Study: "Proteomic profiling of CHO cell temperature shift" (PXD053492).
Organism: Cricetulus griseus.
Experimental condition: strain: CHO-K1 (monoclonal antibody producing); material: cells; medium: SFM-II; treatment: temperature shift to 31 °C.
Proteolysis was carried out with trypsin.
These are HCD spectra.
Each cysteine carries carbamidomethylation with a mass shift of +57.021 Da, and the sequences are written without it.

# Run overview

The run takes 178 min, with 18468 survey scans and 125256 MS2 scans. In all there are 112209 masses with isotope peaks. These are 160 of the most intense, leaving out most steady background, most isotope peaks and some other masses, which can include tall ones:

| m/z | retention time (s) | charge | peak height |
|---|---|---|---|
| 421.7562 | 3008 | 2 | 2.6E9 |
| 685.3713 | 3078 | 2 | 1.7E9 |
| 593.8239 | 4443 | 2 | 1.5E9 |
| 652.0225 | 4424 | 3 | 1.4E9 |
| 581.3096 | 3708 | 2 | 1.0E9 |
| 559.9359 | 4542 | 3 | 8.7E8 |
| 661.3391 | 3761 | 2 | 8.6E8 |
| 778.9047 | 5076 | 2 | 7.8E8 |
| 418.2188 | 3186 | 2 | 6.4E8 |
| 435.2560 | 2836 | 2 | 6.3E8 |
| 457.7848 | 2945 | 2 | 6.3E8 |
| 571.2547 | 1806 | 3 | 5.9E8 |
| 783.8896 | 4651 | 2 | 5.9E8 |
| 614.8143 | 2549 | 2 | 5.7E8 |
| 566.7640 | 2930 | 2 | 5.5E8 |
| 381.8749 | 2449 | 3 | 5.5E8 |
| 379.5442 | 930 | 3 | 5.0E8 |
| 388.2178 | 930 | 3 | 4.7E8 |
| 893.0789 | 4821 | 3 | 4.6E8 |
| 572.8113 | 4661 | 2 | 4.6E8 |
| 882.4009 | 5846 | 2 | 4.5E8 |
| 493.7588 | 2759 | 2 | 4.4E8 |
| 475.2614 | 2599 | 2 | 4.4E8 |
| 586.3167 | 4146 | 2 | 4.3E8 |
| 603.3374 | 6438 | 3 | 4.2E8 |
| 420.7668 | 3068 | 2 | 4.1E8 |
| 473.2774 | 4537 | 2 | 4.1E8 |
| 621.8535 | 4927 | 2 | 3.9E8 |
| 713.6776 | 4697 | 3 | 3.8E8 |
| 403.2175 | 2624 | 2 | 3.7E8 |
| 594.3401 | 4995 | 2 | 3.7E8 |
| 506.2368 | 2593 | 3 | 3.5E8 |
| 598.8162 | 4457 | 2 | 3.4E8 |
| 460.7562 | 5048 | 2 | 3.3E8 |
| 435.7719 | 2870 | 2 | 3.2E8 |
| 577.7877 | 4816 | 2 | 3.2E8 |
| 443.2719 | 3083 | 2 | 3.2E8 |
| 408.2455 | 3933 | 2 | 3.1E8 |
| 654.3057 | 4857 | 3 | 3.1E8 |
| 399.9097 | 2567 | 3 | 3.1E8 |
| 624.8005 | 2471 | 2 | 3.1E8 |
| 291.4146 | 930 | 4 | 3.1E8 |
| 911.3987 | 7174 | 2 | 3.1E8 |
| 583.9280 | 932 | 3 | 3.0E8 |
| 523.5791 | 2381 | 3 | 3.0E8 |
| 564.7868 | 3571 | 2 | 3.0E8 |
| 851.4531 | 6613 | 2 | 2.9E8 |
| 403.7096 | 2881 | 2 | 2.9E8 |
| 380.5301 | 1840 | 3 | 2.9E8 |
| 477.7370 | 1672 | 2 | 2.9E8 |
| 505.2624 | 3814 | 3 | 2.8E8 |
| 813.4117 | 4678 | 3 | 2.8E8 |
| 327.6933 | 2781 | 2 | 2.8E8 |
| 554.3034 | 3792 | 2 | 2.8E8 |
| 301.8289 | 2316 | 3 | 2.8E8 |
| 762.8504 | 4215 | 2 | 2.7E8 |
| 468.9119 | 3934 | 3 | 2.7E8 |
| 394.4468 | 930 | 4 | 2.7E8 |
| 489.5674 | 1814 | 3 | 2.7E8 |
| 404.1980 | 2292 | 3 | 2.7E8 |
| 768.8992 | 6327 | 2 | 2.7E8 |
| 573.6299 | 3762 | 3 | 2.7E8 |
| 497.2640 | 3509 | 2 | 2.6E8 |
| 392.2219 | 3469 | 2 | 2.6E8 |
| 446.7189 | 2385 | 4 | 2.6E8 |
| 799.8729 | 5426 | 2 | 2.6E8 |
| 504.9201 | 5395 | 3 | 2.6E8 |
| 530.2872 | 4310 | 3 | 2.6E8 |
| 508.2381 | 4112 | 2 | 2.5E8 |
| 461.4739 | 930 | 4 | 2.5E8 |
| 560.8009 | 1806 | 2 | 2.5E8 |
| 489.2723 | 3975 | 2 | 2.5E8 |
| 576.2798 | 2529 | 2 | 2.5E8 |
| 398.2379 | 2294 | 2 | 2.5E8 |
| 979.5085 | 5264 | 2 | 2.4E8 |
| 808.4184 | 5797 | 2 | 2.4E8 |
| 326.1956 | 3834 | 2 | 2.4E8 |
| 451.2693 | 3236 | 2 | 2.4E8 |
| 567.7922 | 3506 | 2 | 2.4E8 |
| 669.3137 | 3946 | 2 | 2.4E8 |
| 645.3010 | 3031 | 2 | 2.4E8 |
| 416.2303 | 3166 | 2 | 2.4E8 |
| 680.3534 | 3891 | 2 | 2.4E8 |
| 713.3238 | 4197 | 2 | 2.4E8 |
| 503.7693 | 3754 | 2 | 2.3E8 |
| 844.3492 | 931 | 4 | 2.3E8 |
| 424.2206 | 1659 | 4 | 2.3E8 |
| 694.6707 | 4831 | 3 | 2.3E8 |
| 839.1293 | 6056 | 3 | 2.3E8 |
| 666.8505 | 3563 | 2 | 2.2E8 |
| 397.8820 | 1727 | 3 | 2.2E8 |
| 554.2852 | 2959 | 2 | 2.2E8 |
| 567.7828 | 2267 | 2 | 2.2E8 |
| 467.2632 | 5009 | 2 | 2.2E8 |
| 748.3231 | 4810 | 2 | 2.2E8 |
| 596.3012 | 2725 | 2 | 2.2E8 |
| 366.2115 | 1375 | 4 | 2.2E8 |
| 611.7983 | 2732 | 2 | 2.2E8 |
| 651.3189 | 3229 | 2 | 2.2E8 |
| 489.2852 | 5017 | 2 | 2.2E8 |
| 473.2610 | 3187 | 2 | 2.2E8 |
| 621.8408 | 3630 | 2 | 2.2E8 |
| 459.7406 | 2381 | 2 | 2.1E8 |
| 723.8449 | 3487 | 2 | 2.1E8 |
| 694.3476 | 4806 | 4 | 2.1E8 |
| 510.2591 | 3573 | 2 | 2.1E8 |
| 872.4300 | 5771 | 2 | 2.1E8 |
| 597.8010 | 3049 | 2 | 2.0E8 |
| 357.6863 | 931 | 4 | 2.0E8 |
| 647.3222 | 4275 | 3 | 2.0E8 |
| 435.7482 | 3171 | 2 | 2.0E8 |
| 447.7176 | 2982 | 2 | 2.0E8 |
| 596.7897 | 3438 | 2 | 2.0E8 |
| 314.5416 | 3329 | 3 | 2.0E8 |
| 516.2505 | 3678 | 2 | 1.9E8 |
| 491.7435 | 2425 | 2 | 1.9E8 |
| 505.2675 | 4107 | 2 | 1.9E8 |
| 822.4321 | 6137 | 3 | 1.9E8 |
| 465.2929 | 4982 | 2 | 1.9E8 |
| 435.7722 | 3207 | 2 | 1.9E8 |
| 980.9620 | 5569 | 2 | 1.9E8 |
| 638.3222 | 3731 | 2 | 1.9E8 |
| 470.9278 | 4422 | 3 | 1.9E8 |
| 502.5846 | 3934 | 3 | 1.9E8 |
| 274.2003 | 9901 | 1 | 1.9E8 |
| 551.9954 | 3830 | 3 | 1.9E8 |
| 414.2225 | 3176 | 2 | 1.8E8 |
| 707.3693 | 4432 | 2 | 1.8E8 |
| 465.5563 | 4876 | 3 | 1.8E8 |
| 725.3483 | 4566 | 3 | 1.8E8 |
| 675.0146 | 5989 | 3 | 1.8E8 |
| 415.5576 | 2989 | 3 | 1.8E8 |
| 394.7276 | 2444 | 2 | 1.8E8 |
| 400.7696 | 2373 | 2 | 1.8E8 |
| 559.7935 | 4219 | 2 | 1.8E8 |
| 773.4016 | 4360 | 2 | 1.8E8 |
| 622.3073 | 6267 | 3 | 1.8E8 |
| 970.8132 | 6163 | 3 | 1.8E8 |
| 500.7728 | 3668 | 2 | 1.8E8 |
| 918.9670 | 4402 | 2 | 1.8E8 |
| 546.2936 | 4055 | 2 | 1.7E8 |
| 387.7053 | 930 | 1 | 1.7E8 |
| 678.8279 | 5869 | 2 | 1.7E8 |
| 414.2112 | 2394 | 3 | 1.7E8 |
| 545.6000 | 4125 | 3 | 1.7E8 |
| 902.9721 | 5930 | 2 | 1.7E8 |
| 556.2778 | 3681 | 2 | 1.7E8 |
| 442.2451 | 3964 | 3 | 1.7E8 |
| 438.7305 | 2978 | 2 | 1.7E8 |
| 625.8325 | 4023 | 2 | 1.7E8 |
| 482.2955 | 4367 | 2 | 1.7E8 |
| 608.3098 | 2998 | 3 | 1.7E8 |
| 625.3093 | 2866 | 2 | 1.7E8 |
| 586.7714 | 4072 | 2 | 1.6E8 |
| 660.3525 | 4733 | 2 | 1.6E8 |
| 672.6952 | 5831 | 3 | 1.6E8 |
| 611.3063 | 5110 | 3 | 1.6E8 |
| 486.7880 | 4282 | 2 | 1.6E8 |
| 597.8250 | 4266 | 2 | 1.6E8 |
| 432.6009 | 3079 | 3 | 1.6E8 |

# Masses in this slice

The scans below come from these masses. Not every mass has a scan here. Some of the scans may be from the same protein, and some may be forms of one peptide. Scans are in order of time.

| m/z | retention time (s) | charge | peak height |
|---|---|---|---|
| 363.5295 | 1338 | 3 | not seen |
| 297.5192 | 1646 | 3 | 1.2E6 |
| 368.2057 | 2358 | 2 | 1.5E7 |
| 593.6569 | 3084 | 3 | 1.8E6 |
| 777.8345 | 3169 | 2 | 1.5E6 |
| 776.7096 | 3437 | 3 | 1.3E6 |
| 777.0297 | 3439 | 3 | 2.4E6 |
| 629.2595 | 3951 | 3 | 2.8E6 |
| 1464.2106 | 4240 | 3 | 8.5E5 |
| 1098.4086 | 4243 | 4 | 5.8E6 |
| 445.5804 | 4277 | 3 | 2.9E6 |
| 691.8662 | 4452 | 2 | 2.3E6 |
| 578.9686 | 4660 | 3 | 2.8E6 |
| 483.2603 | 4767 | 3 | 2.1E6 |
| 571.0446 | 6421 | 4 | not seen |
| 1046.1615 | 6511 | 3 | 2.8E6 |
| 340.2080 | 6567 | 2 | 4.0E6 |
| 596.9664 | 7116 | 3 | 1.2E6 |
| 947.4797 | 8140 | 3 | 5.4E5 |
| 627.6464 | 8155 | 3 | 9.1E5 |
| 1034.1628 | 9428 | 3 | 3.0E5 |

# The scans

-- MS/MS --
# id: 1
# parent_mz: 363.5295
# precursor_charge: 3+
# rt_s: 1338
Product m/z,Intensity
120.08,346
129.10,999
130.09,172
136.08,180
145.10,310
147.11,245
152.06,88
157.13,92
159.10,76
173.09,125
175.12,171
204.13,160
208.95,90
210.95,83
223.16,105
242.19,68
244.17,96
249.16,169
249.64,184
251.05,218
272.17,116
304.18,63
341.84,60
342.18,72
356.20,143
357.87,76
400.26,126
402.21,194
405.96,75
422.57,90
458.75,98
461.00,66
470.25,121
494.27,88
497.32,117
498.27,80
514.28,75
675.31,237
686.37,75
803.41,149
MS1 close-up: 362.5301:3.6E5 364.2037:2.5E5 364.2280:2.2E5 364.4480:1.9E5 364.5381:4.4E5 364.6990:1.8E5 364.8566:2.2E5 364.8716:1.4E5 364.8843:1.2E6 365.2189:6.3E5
Fragment annotation: y1-H2O+ 129.10 | y1-NH3+ 130.09 | a2+ 145.10 | y1+ 147.11 | b2+ 173.09 | y2+ 204.13 | y4+ 400.26 | y7++ 402.21 | y8++ 458.75 | y9++ 494.27 | y6+ 675.31 | y7+ 803.41
Candidates:
* TAIKDCPVGK - 99%
From: Nonsense-mediated mRNA decay factor SMG8 (H671_7g18202, A0A061HYB8)

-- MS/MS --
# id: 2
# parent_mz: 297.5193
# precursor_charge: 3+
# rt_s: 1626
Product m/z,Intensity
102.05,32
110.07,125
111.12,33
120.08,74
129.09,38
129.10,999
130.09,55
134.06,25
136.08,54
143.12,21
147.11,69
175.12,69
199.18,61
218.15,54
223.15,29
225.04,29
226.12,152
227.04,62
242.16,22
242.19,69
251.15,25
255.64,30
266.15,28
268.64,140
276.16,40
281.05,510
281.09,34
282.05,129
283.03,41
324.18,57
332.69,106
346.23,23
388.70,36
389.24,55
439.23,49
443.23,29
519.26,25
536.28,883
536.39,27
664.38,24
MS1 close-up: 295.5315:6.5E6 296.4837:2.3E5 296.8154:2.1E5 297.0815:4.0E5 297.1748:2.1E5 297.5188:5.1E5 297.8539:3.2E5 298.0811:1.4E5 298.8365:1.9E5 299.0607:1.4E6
Fragment annotation: Y immonium 136.08 | y1+ 175.12 | a2+ 199.18 | b4-NH3++ 218.15 | y4++ 268.64 | y2+ 276.16 | y5-NH3++ 324.18 | y5++ 332.69 | y6++ 389.24 | y3+ 439.23 | y4-NH3+ 519.26 | y4+ 536.28 | y5+ 664.38
Candidates:
* LIKPYTR - 99%
From: COP9 signalosome complex subunit 2 (H671_6g15681, A0A061HZ28)

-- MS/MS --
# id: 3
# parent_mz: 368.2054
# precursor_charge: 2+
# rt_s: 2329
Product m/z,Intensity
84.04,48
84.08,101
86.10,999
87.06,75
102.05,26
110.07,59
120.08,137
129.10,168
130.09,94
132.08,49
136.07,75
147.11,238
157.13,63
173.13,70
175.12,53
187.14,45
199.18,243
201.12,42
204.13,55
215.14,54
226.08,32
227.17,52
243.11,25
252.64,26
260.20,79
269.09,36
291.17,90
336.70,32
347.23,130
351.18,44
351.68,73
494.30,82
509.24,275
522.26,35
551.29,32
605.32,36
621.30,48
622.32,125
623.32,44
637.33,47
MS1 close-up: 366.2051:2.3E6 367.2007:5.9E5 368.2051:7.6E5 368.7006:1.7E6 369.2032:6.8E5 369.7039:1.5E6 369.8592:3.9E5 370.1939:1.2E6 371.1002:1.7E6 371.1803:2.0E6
Fragment annotation: K-NH3 immonium 84.08 | L/I immonium 86.10 | y1-H2O+ 129.10 | y1-NH3+ 130.09 | y1+ 147.11 | int. LS-CO 173.13 | a2+ 199.18 | int. LS 201.12 | y2+ 204.13 | b2+ 227.17 | y3+ 291.17 | y5+ 509.24 | y6+ 622.32
Candidates:
* LLSMSGK - 99%
From: Nucleophosmin (LOC100761791, A0A8C2LDB4)

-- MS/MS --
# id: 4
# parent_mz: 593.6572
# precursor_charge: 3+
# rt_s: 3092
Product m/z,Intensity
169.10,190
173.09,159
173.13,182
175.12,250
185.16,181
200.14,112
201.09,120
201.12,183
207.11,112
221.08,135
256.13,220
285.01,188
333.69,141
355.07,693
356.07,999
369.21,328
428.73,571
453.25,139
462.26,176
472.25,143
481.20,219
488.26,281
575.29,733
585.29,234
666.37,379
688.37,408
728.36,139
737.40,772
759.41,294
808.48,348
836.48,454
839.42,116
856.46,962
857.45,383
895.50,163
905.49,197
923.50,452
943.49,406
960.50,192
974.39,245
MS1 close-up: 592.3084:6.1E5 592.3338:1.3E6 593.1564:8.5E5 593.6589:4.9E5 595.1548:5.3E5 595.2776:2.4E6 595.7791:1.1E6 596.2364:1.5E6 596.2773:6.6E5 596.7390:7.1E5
Fragment annotation: int. PA 169.10 | int. LS-CO 173.13 | y1+ 175.12 | int. LS 201.12 | int. SPA 256.13 | b8++ 333.69 | b9++ 369.21 | y9++ 428.73 | b11-H2O++ 453.25 | b11++ 462.26 | y10++ 472.25 | y5+ 488.26 | y6+ 575.29 | b8+ 666.37 | y7+ 688.37 | b9+ 737.40 | y8+ 759.41 | a10+ 808.48 | b10+ 836.48 | y9-NH3+ 839.42 | y9+ 856.46 | b11-H2O+ 905.49 | b11+ 923.50 | y10+ 943.49
Candidates:
* RPAGGGLGAVSPALSGGQAR - 90%
From: Ras-related protein Rab-12 (A0A8C2LNY1)

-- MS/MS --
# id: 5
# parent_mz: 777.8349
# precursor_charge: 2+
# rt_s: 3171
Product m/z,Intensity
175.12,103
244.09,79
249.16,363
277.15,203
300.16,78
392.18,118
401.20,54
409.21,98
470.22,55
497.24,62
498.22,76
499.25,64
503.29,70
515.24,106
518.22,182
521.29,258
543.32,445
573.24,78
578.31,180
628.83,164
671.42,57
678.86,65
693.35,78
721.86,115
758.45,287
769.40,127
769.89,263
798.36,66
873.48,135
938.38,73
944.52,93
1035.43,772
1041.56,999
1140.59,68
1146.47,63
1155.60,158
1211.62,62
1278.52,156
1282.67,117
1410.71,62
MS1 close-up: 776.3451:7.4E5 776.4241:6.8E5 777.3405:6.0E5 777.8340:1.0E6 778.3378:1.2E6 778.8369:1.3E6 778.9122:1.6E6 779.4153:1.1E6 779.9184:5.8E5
Fragment annotation: y1+ 175.12 | a2+ 249.16 | b2+ 277.15 | b3+ 392.18 | y4+ 503.29 | y8++ 518.22 | y9-H2O++ 573.24 | y7+ 938.38 | y8+ 1035.43 | y9-NH3+ 1146.47 | y10+ 1278.52
Candidates:
* YLDQPCCDTINR - 99%
From: Rab GDP dissociation inhibitor (Gdi2, G3GR73)

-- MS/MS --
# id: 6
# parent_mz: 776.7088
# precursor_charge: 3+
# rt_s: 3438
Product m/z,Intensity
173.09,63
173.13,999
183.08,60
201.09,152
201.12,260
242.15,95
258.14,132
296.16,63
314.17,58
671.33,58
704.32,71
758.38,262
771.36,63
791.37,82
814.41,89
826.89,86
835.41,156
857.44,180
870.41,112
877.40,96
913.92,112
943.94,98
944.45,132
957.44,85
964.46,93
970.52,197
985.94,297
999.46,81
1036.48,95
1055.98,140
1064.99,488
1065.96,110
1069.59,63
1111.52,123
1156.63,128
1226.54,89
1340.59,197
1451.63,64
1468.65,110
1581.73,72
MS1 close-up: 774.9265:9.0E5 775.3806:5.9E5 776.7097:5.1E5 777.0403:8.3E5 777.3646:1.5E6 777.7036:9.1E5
Fragment annotation: a2+ 173.09 | b2-H2O+ 183.08 | b2+ 201.09 | y3-NH3+ 258.14 | b3-H2O+ 296.16 | b3+ 314.17 | y7+ 671.33 | y8+ 758.38 | y16++ 814.41 | y9+ 857.44 | y18++ 943.94 | y18++ M+1 944.45 | y10+ 970.52 | y19-NH3++ 999.46 | y11+ 1069.59 | y12+ 1156.63 | b12-H2O+ 1340.59
Candidates:
* EAIQCVDNNQSVLVSAHTSAGK - 90%
From: Exosome RNA helicase MTR4 (Mtrex, A0A061ICN7)
Probably mixed in: SLGTGSSSALQNDFESENTKEK, 3+, precursor 777.03. Ions: b2+ 201.12 | y7+ 835.41 | y9+ 1111.52 | y12+ 1468.65 | y13+ 1581.73

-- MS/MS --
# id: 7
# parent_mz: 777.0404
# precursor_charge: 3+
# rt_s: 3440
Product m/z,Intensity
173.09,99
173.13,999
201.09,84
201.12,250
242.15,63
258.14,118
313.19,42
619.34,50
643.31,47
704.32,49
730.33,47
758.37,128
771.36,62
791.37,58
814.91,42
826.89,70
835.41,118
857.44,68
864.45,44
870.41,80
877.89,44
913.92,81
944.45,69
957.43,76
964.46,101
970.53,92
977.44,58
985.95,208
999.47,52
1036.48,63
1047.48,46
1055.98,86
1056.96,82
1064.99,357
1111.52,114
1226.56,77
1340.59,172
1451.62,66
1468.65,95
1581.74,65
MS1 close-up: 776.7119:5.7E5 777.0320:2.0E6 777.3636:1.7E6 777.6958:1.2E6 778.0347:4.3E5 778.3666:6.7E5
Fragment annotation: a2+ 173.09 | b2+ 201.09 | y3-NH3+ 258.14 | y8+ 758.37 | prec-NH3+++ 771.36 | y16++ 814.91 | y9+ 857.44 | y17++ 864.45 | y18++ 944.45 | y10+ 970.53 | y19-H2O++ 999.47
Candidates:
* EAIQCVDNN[Deamidated]QSVLVSAHTSAGK - 35%
* EAIQCVDN[Deamidated]NQSVLVSAHTSAGK - 30%
* EAIQCVDNNQ[Deamidated]SVLVSAHTSAGK - 15%
* EAIQCVDNNQSVLVSAHTSAGK with an M+1 precursor - 5%
From: Exosome RNA helicase MTR4 (Mtrex, A0A061ICN7)

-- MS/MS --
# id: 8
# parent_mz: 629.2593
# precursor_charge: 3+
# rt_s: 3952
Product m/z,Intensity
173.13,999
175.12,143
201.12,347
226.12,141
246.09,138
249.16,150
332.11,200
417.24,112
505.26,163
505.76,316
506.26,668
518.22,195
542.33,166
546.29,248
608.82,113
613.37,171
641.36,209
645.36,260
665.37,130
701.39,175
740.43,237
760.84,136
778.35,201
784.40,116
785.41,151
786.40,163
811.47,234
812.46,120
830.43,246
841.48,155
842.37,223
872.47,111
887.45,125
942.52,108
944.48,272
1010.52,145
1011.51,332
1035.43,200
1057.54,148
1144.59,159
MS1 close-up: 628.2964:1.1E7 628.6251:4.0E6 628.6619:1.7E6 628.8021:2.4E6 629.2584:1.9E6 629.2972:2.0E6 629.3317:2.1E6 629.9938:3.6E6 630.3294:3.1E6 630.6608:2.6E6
Against scan 5, the neutral mass is about 331.10 Da heavier. Shared peaks include scan 5's y1+, y8+ and y8++.
Fragment annotation: y1+ 175.12 | b3+ 332.11 | y8++ 518.22 | y6+ 778.35 | y8+ 1035.43
Candidates:
* TDDYLDQPCCDTINR - 90%
From: Rab GDP dissociation inhibitor (Gdi2, G3GR73)
Probably mixed in: LRELEVAEGGGQVELER, 3+, precursor 628.66. Ions: y3+ 417.24 | b5+ 641.36 | b6+ 740.43 | y7+ 830.43 | y8+ 887.45

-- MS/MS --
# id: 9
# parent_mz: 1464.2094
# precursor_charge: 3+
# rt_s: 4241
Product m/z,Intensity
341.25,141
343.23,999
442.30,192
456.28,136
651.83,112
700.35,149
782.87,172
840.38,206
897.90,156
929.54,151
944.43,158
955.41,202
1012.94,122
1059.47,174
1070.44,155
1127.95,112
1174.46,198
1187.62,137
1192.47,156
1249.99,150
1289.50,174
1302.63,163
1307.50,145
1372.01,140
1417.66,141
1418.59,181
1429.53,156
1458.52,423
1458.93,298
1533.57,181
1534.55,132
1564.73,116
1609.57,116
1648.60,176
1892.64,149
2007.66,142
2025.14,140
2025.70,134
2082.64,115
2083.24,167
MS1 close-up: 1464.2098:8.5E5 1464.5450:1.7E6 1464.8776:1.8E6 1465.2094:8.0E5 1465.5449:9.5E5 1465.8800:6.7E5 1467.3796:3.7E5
Fragment annotation: b3+ 341.25 | y3+ 343.23 | y4+ 442.30 | b4+ 456.28 | y11++ 651.83 | b6+ 700.35 | y13++ 782.87 | y14++ 840.38 | y15++ 897.90 | y8+ 929.54 | b8+ 944.43 | y16++ 955.41 | y17++ 1012.94 | y18++ 1070.44 | y19++ 1127.95 | b10+ 1174.46 | y10+ 1187.62 | y20++ 1192.47 | y21++ 1249.99 | b11+ 1289.50 | y11+ 1302.63 | y22++ 1307.50 | y23++ 1372.01 | y12+ 1417.66 | y24++ 1429.53 | prec-NH3+++ 1458.52 | b13+ 1533.57 | y13+ 1564.73 | b14+ 1648.60 | b16+ 1892.64 | b17+ 2007.66 | y34++ 2025.70
Candidates:
* VKIDEDEDDDDEDDEDDEDDDDDDFDDEETEEKVPVK - 99%
From: Nucleophosmin (LOC100761791, A0A8C2LDB4)

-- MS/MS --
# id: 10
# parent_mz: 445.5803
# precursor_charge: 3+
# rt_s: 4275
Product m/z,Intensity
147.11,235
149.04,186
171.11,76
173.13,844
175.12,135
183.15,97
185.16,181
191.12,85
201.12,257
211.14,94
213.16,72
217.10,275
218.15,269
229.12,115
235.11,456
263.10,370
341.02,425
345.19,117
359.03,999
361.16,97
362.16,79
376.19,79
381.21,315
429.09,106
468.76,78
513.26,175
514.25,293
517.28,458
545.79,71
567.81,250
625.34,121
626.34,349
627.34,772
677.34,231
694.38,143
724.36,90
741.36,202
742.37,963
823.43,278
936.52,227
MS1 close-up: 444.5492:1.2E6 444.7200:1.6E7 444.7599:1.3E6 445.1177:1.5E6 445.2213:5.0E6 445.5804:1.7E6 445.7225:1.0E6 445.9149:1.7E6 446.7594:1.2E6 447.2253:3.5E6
Fragment annotation: a2+ 173.13 | y1+ 175.12 | b2+ 201.12 | y8+++ 345.19 | b4-H2O+ 381.21 | y7++ 468.76 | y8++ 517.28 | y9++ 567.81 | y5+ 694.38 | y6+ 823.43 | y7+ 936.52
Candidates:
* SITPLEDLYKR - 99%
From: Rab GDP dissociation inhibitor (Gdi2, G3GR73)

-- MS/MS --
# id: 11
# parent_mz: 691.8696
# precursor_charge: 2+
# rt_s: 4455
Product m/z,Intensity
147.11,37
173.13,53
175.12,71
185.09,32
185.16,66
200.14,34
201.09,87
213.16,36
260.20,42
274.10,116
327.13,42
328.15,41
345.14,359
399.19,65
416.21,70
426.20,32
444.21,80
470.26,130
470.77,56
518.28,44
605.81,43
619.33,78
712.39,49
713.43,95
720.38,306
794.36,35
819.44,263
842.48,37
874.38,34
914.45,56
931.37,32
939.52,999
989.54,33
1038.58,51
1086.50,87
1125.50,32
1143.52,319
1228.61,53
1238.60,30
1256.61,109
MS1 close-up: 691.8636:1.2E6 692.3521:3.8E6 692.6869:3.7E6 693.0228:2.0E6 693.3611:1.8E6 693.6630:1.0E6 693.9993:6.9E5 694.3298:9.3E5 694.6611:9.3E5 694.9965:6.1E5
Fragment annotation: y1+ 175.12 | int. EA 201.09 | b3+ 274.10 | b4-H2O+ 327.13 | b4+ 345.14 | a5+ 416.21 | b5-H2O+ 426.20 | b5+ 444.21 | y9++ 470.26 | y7+ 713.43 | y8+ 842.48 | y9+ 939.52
Candidates:
* SGEAVPEGPLGTLR - 90%
From: Elongator complex protein 5 (Elp5, G3GY98)
Probably mixed in: IVDRIDSDGDGLVTTEELK, 3+, precursor 692.35. Ions: y1+ 147.11 | b2+ 213.16 | y2+ 260.20 | y4+ 518.28 | y5+ 619.33 | b6+ 712.39 | y6+ 720.38 | y7+ 819.44 | b10+ 1086.50 | b11+ 1143.52 | b12+ 1256.61

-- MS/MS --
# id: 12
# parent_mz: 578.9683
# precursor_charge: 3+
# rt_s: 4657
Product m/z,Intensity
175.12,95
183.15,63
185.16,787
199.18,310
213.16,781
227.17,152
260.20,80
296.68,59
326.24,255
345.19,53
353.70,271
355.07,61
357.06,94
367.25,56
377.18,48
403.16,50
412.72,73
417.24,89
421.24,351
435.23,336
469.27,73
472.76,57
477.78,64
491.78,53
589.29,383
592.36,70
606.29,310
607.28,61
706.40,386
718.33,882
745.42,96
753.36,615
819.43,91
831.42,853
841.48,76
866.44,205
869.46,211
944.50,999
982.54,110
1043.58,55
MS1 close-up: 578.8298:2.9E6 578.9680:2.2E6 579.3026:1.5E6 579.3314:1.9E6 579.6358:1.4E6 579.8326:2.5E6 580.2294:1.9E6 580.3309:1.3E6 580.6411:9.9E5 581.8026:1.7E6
Fragment annotation: b3-H2O++ 175.12 | a2+ 183.15 | y2+ 260.20 | b5++ 296.68 | b6-NH3++ 345.19 | b6++ 353.70 | b3+ 367.25 | y6++ 377.18 | int. CEL 403.16 | b7++ 435.23 | b8++ 491.78 | b5+ 592.36 | y5+ 606.29 | b6+ 706.40 | y6+ 753.36 | y13++ 819.43 | y7+ 866.44 | b7+ 869.46 | b8+ 982.54
Candidates:
* PLRPQNYLFGCELK - 99%
From: Nucleophosmin (LOC100761791, A0A8C2LDB4)

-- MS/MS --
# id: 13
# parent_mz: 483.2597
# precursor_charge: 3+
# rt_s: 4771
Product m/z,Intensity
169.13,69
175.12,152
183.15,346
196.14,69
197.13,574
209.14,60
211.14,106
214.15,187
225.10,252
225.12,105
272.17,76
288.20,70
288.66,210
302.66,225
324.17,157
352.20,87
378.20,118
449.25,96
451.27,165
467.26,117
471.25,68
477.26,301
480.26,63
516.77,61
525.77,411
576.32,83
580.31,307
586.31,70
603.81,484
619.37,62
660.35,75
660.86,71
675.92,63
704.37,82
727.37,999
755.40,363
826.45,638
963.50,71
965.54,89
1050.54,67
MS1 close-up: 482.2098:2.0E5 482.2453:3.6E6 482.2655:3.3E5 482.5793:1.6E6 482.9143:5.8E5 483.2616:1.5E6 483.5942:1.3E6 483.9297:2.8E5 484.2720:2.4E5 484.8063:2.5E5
Fragment annotation: y1+ 175.12 | a2+ 214.15 | int. SH 225.10 | b2-NH3+ 225.12 | y2+ 288.20 | b6-H2O++ 302.66 | int. VSH 324.17 | b7-H2O++ 352.20 | y3+ 451.27 | b5-H2O+ 467.26 | prec-H2O+++ 477.26 | y8-H2O++ 516.77 | y8++ 525.77 | y4+ 580.31 | y10++ 603.81 | y11++ 660.35 | b7-NH3+ 704.37 | y5+ 727.37 | y6+ 826.45 | y7+ 963.50 | y8+ 1050.54
Candidates:
* QLGVSHVFEYIR - 99%
From: Ras suppressor protein 1 (Rsu1, G3HN65)

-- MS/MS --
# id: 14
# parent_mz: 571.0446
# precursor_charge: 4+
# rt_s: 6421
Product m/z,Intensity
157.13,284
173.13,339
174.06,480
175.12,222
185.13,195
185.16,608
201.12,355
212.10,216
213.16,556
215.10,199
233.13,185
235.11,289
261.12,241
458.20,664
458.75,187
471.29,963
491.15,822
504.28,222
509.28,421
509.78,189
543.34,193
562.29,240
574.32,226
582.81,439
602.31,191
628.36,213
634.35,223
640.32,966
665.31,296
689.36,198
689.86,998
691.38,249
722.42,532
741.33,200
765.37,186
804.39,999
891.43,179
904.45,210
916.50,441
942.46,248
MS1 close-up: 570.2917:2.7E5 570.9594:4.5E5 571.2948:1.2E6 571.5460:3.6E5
Fragment annotation: y1+ 175.12 | y8++ 458.75 | b4+ 504.28 | y9++ 509.28 | y10++ 582.81 | y11++ 640.32 | b6+ 689.36 | y12++ 689.86 | y6+ 722.42 | b7+ 804.39 | y8+ 916.50
Candidates:
* KFDLGQDVVDFTGHSLALYR - 99%
From: Rab GDP dissociation inhibitor (Gdi2, G3GR73)

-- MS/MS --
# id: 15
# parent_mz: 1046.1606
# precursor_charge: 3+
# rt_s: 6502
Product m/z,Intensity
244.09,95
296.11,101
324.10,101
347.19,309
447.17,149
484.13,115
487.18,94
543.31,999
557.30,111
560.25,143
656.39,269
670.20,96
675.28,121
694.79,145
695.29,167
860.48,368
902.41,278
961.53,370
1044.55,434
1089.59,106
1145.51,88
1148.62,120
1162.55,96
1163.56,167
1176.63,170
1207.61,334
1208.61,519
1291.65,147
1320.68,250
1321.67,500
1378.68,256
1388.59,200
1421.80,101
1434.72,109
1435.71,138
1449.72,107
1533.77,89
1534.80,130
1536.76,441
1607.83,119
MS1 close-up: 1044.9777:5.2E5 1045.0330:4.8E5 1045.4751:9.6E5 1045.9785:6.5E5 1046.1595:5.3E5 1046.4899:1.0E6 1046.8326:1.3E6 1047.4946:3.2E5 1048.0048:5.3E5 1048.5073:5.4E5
Fragment annotation: int. DQ 244.09 | y3+ 347.19 | b4+ 447.17 | int. DQNE 487.18 | y5+ 543.31 | b5+ 560.25 | y6+ 656.39 | b6+ 675.28 | y8+ 860.48 | b8+ 902.41 | y9+ 961.53 | y10+ 1089.59 | b10+ 1145.51 | y11+ 1176.63 | y12+ 1291.65 | y13+ 1378.68 | b12+ 1388.59 | y14+ 1449.72 | y15+ 1536.76
Candidates:
* TTDELDQVDQNELVSASDSQTGFLPVAEK - 99%
From: Solute carrier family 7 (cationic amino acid transporter, y+ system), member 1 (Slc7a1, A0A8C2QLB8)
Probably mixed in: CYCADVIYPMAVVATAER, 2+, precursor 1044.97. Ions: b2+ 324.10 | b3+ 484.13 | b5+ 670.20 | y10+ 1044.55 | y11+ 1207.61

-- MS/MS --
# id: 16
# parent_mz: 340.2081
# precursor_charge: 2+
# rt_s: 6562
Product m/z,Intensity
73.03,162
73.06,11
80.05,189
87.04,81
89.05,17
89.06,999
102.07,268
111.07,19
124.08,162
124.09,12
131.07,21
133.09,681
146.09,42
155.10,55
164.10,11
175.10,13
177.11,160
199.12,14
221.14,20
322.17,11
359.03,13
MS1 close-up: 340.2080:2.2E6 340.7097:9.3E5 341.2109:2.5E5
Fragment annotation: nothing assigned
Candidates: no confident match

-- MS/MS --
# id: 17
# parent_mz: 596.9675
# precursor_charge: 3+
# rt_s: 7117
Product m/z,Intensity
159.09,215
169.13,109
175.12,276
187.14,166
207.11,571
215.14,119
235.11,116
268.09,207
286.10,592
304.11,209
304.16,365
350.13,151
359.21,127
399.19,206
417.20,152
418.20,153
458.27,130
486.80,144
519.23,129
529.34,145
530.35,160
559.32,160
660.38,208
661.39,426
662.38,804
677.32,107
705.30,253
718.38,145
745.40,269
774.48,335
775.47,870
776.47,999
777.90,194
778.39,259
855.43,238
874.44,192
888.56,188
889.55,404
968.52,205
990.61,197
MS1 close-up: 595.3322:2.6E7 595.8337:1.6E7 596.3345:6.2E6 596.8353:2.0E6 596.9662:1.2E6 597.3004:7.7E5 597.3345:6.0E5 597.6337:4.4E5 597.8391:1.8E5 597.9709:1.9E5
Fragment annotation: y1+ 175.12 | a2+ 207.11 | b2+ 235.11 | y2+ 304.16 | b3+ 350.13 | y6+ 718.38 | y13++ 777.90 | y13++ M+1 778.39 | y7+ 855.43 | y8+ 968.52
Candidates:
* AYDMLNIIHSVIDER - 99%
From: Propionyl-CoA carboxylase beta chain, mitochondrial (Pccb, A0A8C2LTG5)

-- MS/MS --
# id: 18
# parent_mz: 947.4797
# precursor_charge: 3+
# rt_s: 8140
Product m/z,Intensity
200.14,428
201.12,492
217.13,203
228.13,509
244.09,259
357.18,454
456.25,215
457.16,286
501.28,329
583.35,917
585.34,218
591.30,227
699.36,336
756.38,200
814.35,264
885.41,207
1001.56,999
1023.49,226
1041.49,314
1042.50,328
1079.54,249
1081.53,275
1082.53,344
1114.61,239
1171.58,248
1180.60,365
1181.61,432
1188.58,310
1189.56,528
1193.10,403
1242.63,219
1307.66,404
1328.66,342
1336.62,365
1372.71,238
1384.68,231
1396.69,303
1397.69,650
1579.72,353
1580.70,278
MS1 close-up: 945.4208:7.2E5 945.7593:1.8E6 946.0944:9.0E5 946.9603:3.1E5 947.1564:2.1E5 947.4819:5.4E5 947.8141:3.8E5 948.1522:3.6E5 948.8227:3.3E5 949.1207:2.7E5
Fragment annotation: a2+ 200.14 | b2+ 228.13 | b3+ 357.18 | b4+ 456.25 | y9++ 501.28 | y9+ 1001.56 | y18++ 1079.54 | b10-NH3+ 1188.58 | y20++ 1193.10 | y21++ 1242.63
Candidates:
* NLEVLNFFNNQIEELPTQISSLQK, carrying a sodium ion in place of a proton (+21.982 Da) at an undetermined site - 40%
From: Ras suppressor protein 1 (Rsu1, G3HN65), if the peptide is right

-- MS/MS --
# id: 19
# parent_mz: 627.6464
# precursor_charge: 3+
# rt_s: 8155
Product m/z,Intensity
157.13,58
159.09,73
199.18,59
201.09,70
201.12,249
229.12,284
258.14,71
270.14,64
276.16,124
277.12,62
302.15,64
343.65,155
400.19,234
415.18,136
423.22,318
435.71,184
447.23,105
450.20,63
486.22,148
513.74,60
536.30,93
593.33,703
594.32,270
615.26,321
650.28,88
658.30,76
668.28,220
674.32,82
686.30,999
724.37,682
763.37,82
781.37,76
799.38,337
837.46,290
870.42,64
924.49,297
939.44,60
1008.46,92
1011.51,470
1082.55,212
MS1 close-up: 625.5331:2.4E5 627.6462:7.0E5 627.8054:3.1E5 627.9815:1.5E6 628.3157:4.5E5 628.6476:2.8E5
Fragment annotation: int. EA 201.09 | int. SL 201.12 | a3+ 258.14 | y2+ 276.16 | int. FE 277.12 | int. LMG 302.15 | b4+ 415.18 | y3+ 423.22 | b5+ 486.22 | y4+ 536.30 | y5+ 593.33 | b6+ 615.26 | a7+ 658.30 | b7-H2O+ 668.28 | b7+ 686.30 | y6+ 724.37 | b8-H2O+ 781.37 | b8+ 799.38 | y7+ 837.46 | b9+ 870.42 | y8+ 924.49 | b10-H2O+ 939.44 | y9+ 1011.51 | y10+ 1082.55
Candidates:
* PSTEAEALASSLMGLFEK - 99%
From: Rab GDP dissociation inhibitor (Gdi2, G3GR73)

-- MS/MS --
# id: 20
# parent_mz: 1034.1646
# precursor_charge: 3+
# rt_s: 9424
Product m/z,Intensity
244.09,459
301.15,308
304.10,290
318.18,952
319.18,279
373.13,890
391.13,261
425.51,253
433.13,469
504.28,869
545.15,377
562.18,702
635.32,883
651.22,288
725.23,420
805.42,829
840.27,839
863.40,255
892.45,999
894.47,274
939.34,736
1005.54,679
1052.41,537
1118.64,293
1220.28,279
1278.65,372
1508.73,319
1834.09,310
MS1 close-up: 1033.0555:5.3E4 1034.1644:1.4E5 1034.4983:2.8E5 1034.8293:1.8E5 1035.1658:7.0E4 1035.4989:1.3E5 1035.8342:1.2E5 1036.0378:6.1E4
Fragment annotation: int. NE 244.09 | y3-NH3+ 301.15 | b2+ 304.10 | y3+ 318.18 | int. NEE 373.13 | b3+ 433.13 | y5+ 504.28 | b4-NH3+ 545.15 | b4+ 562.18 | y6+ 635.32 | y8+ 805.42 | b6+ 840.27 | y9+ 892.45 | b7+ 939.34 | y10+ 1005.54 | b8+ 1052.41 | y11+ 1118.64 | y12+ 1278.65 | y14+ 1508.73
Candidates:
* [Acetyl]-M[Oxidation]NEEYDVIVLGTGLTECILSGIMSVNGK - 99%
From: Rab GDP dissociation inhibitor (Gdi2, G3GR73)

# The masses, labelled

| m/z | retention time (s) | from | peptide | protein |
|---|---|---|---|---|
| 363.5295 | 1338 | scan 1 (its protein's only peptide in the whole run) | TAIKDCPVGK | Nonsense-mediated mRNA decay factor SMG8 (A0A061HYB8) (rests on one peptide) |
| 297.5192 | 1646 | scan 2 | LIKPYTR | COP9 signalosome complex subunit 2 (A0A061HZ28) |
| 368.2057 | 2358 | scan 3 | LLSMSGK | Nucleophosmin (A0A8C2LDB4) |
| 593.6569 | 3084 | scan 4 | RPAGGGLGAVSPALSGGQAR | Ras-related protein Rab-12 (A0A8C2LNY1) |
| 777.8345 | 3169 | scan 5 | YLDQPCCDTINR | Gdi2 |
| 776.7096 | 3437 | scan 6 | EAIQCVDNNQSVLVSAHTSAGK | Mtrex |
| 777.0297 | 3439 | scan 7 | EAIQCVDNN[Deamidated]QSVLVSAHTSAGK (modification uncertain) | Mtrex |
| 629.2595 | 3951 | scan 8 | TDDYLDQPCCDTINR | Gdi2 |
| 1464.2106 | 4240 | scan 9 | VKIDEDEDDDDEDDEDDEDDDDDDFDDEETEEKVPVK | Nucleophosmin (A0A8C2LDB4) |
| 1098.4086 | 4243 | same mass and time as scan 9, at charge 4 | VKIDEDEDDDDEDDEDDEDDDDDDFDDEETEEKVPVK | Nucleophosmin (A0A8C2LDB4) |
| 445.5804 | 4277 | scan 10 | SITPLEDLYKR | Gdi2 |
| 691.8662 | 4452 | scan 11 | SGEAVPEGPLGTLR | Elp5 |
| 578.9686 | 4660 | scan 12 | PLRPQNYLFGCELK | Nucleophosmin (A0A8C2LDB4) |
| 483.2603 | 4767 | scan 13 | QLGVSHVFEYIR | Rsu1 |
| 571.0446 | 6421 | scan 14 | KFDLGQDVVDFTGHSLALYR | Gdi2 |
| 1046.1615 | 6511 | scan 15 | TTDELDQVDQNELVSASDSQTGFLPVAEK | Slc7a1 |
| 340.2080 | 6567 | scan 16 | no label | - |
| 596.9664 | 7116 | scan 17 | AYDMLNIIHSVIDER | Pccb |
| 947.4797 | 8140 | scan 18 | NLEVLNFFNNQIEELPTQISSLQK plus a sodium ion in place of a proton (+21.982 Da), site not determined (only a guess) | Rsu1, if the peptide is right |
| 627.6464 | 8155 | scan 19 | PSTEAEALASSLMGLFEK | Gdi2 |
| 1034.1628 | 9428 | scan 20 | [Acetyl]-M[Oxidation]NEEYDVIVLGTGLTECILSGIMSVNGK | Gdi2 |

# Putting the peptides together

- Scans 3, 9 and 12: 3 peptides of Nucleophosmin (LOC100761791, A0A8C2LDB4). These scans cover residues 11-24, 135-141 and 156-192 of its 292 residues.
- Scans 5, 8, 10, 14, 19 and 20: 6 peptides of Rab GDP dissociation inhibitor (Gdi2, G3GR73). These scans cover residues 1-28, 45-55, 120-137 and 174-208 of its 445 residues.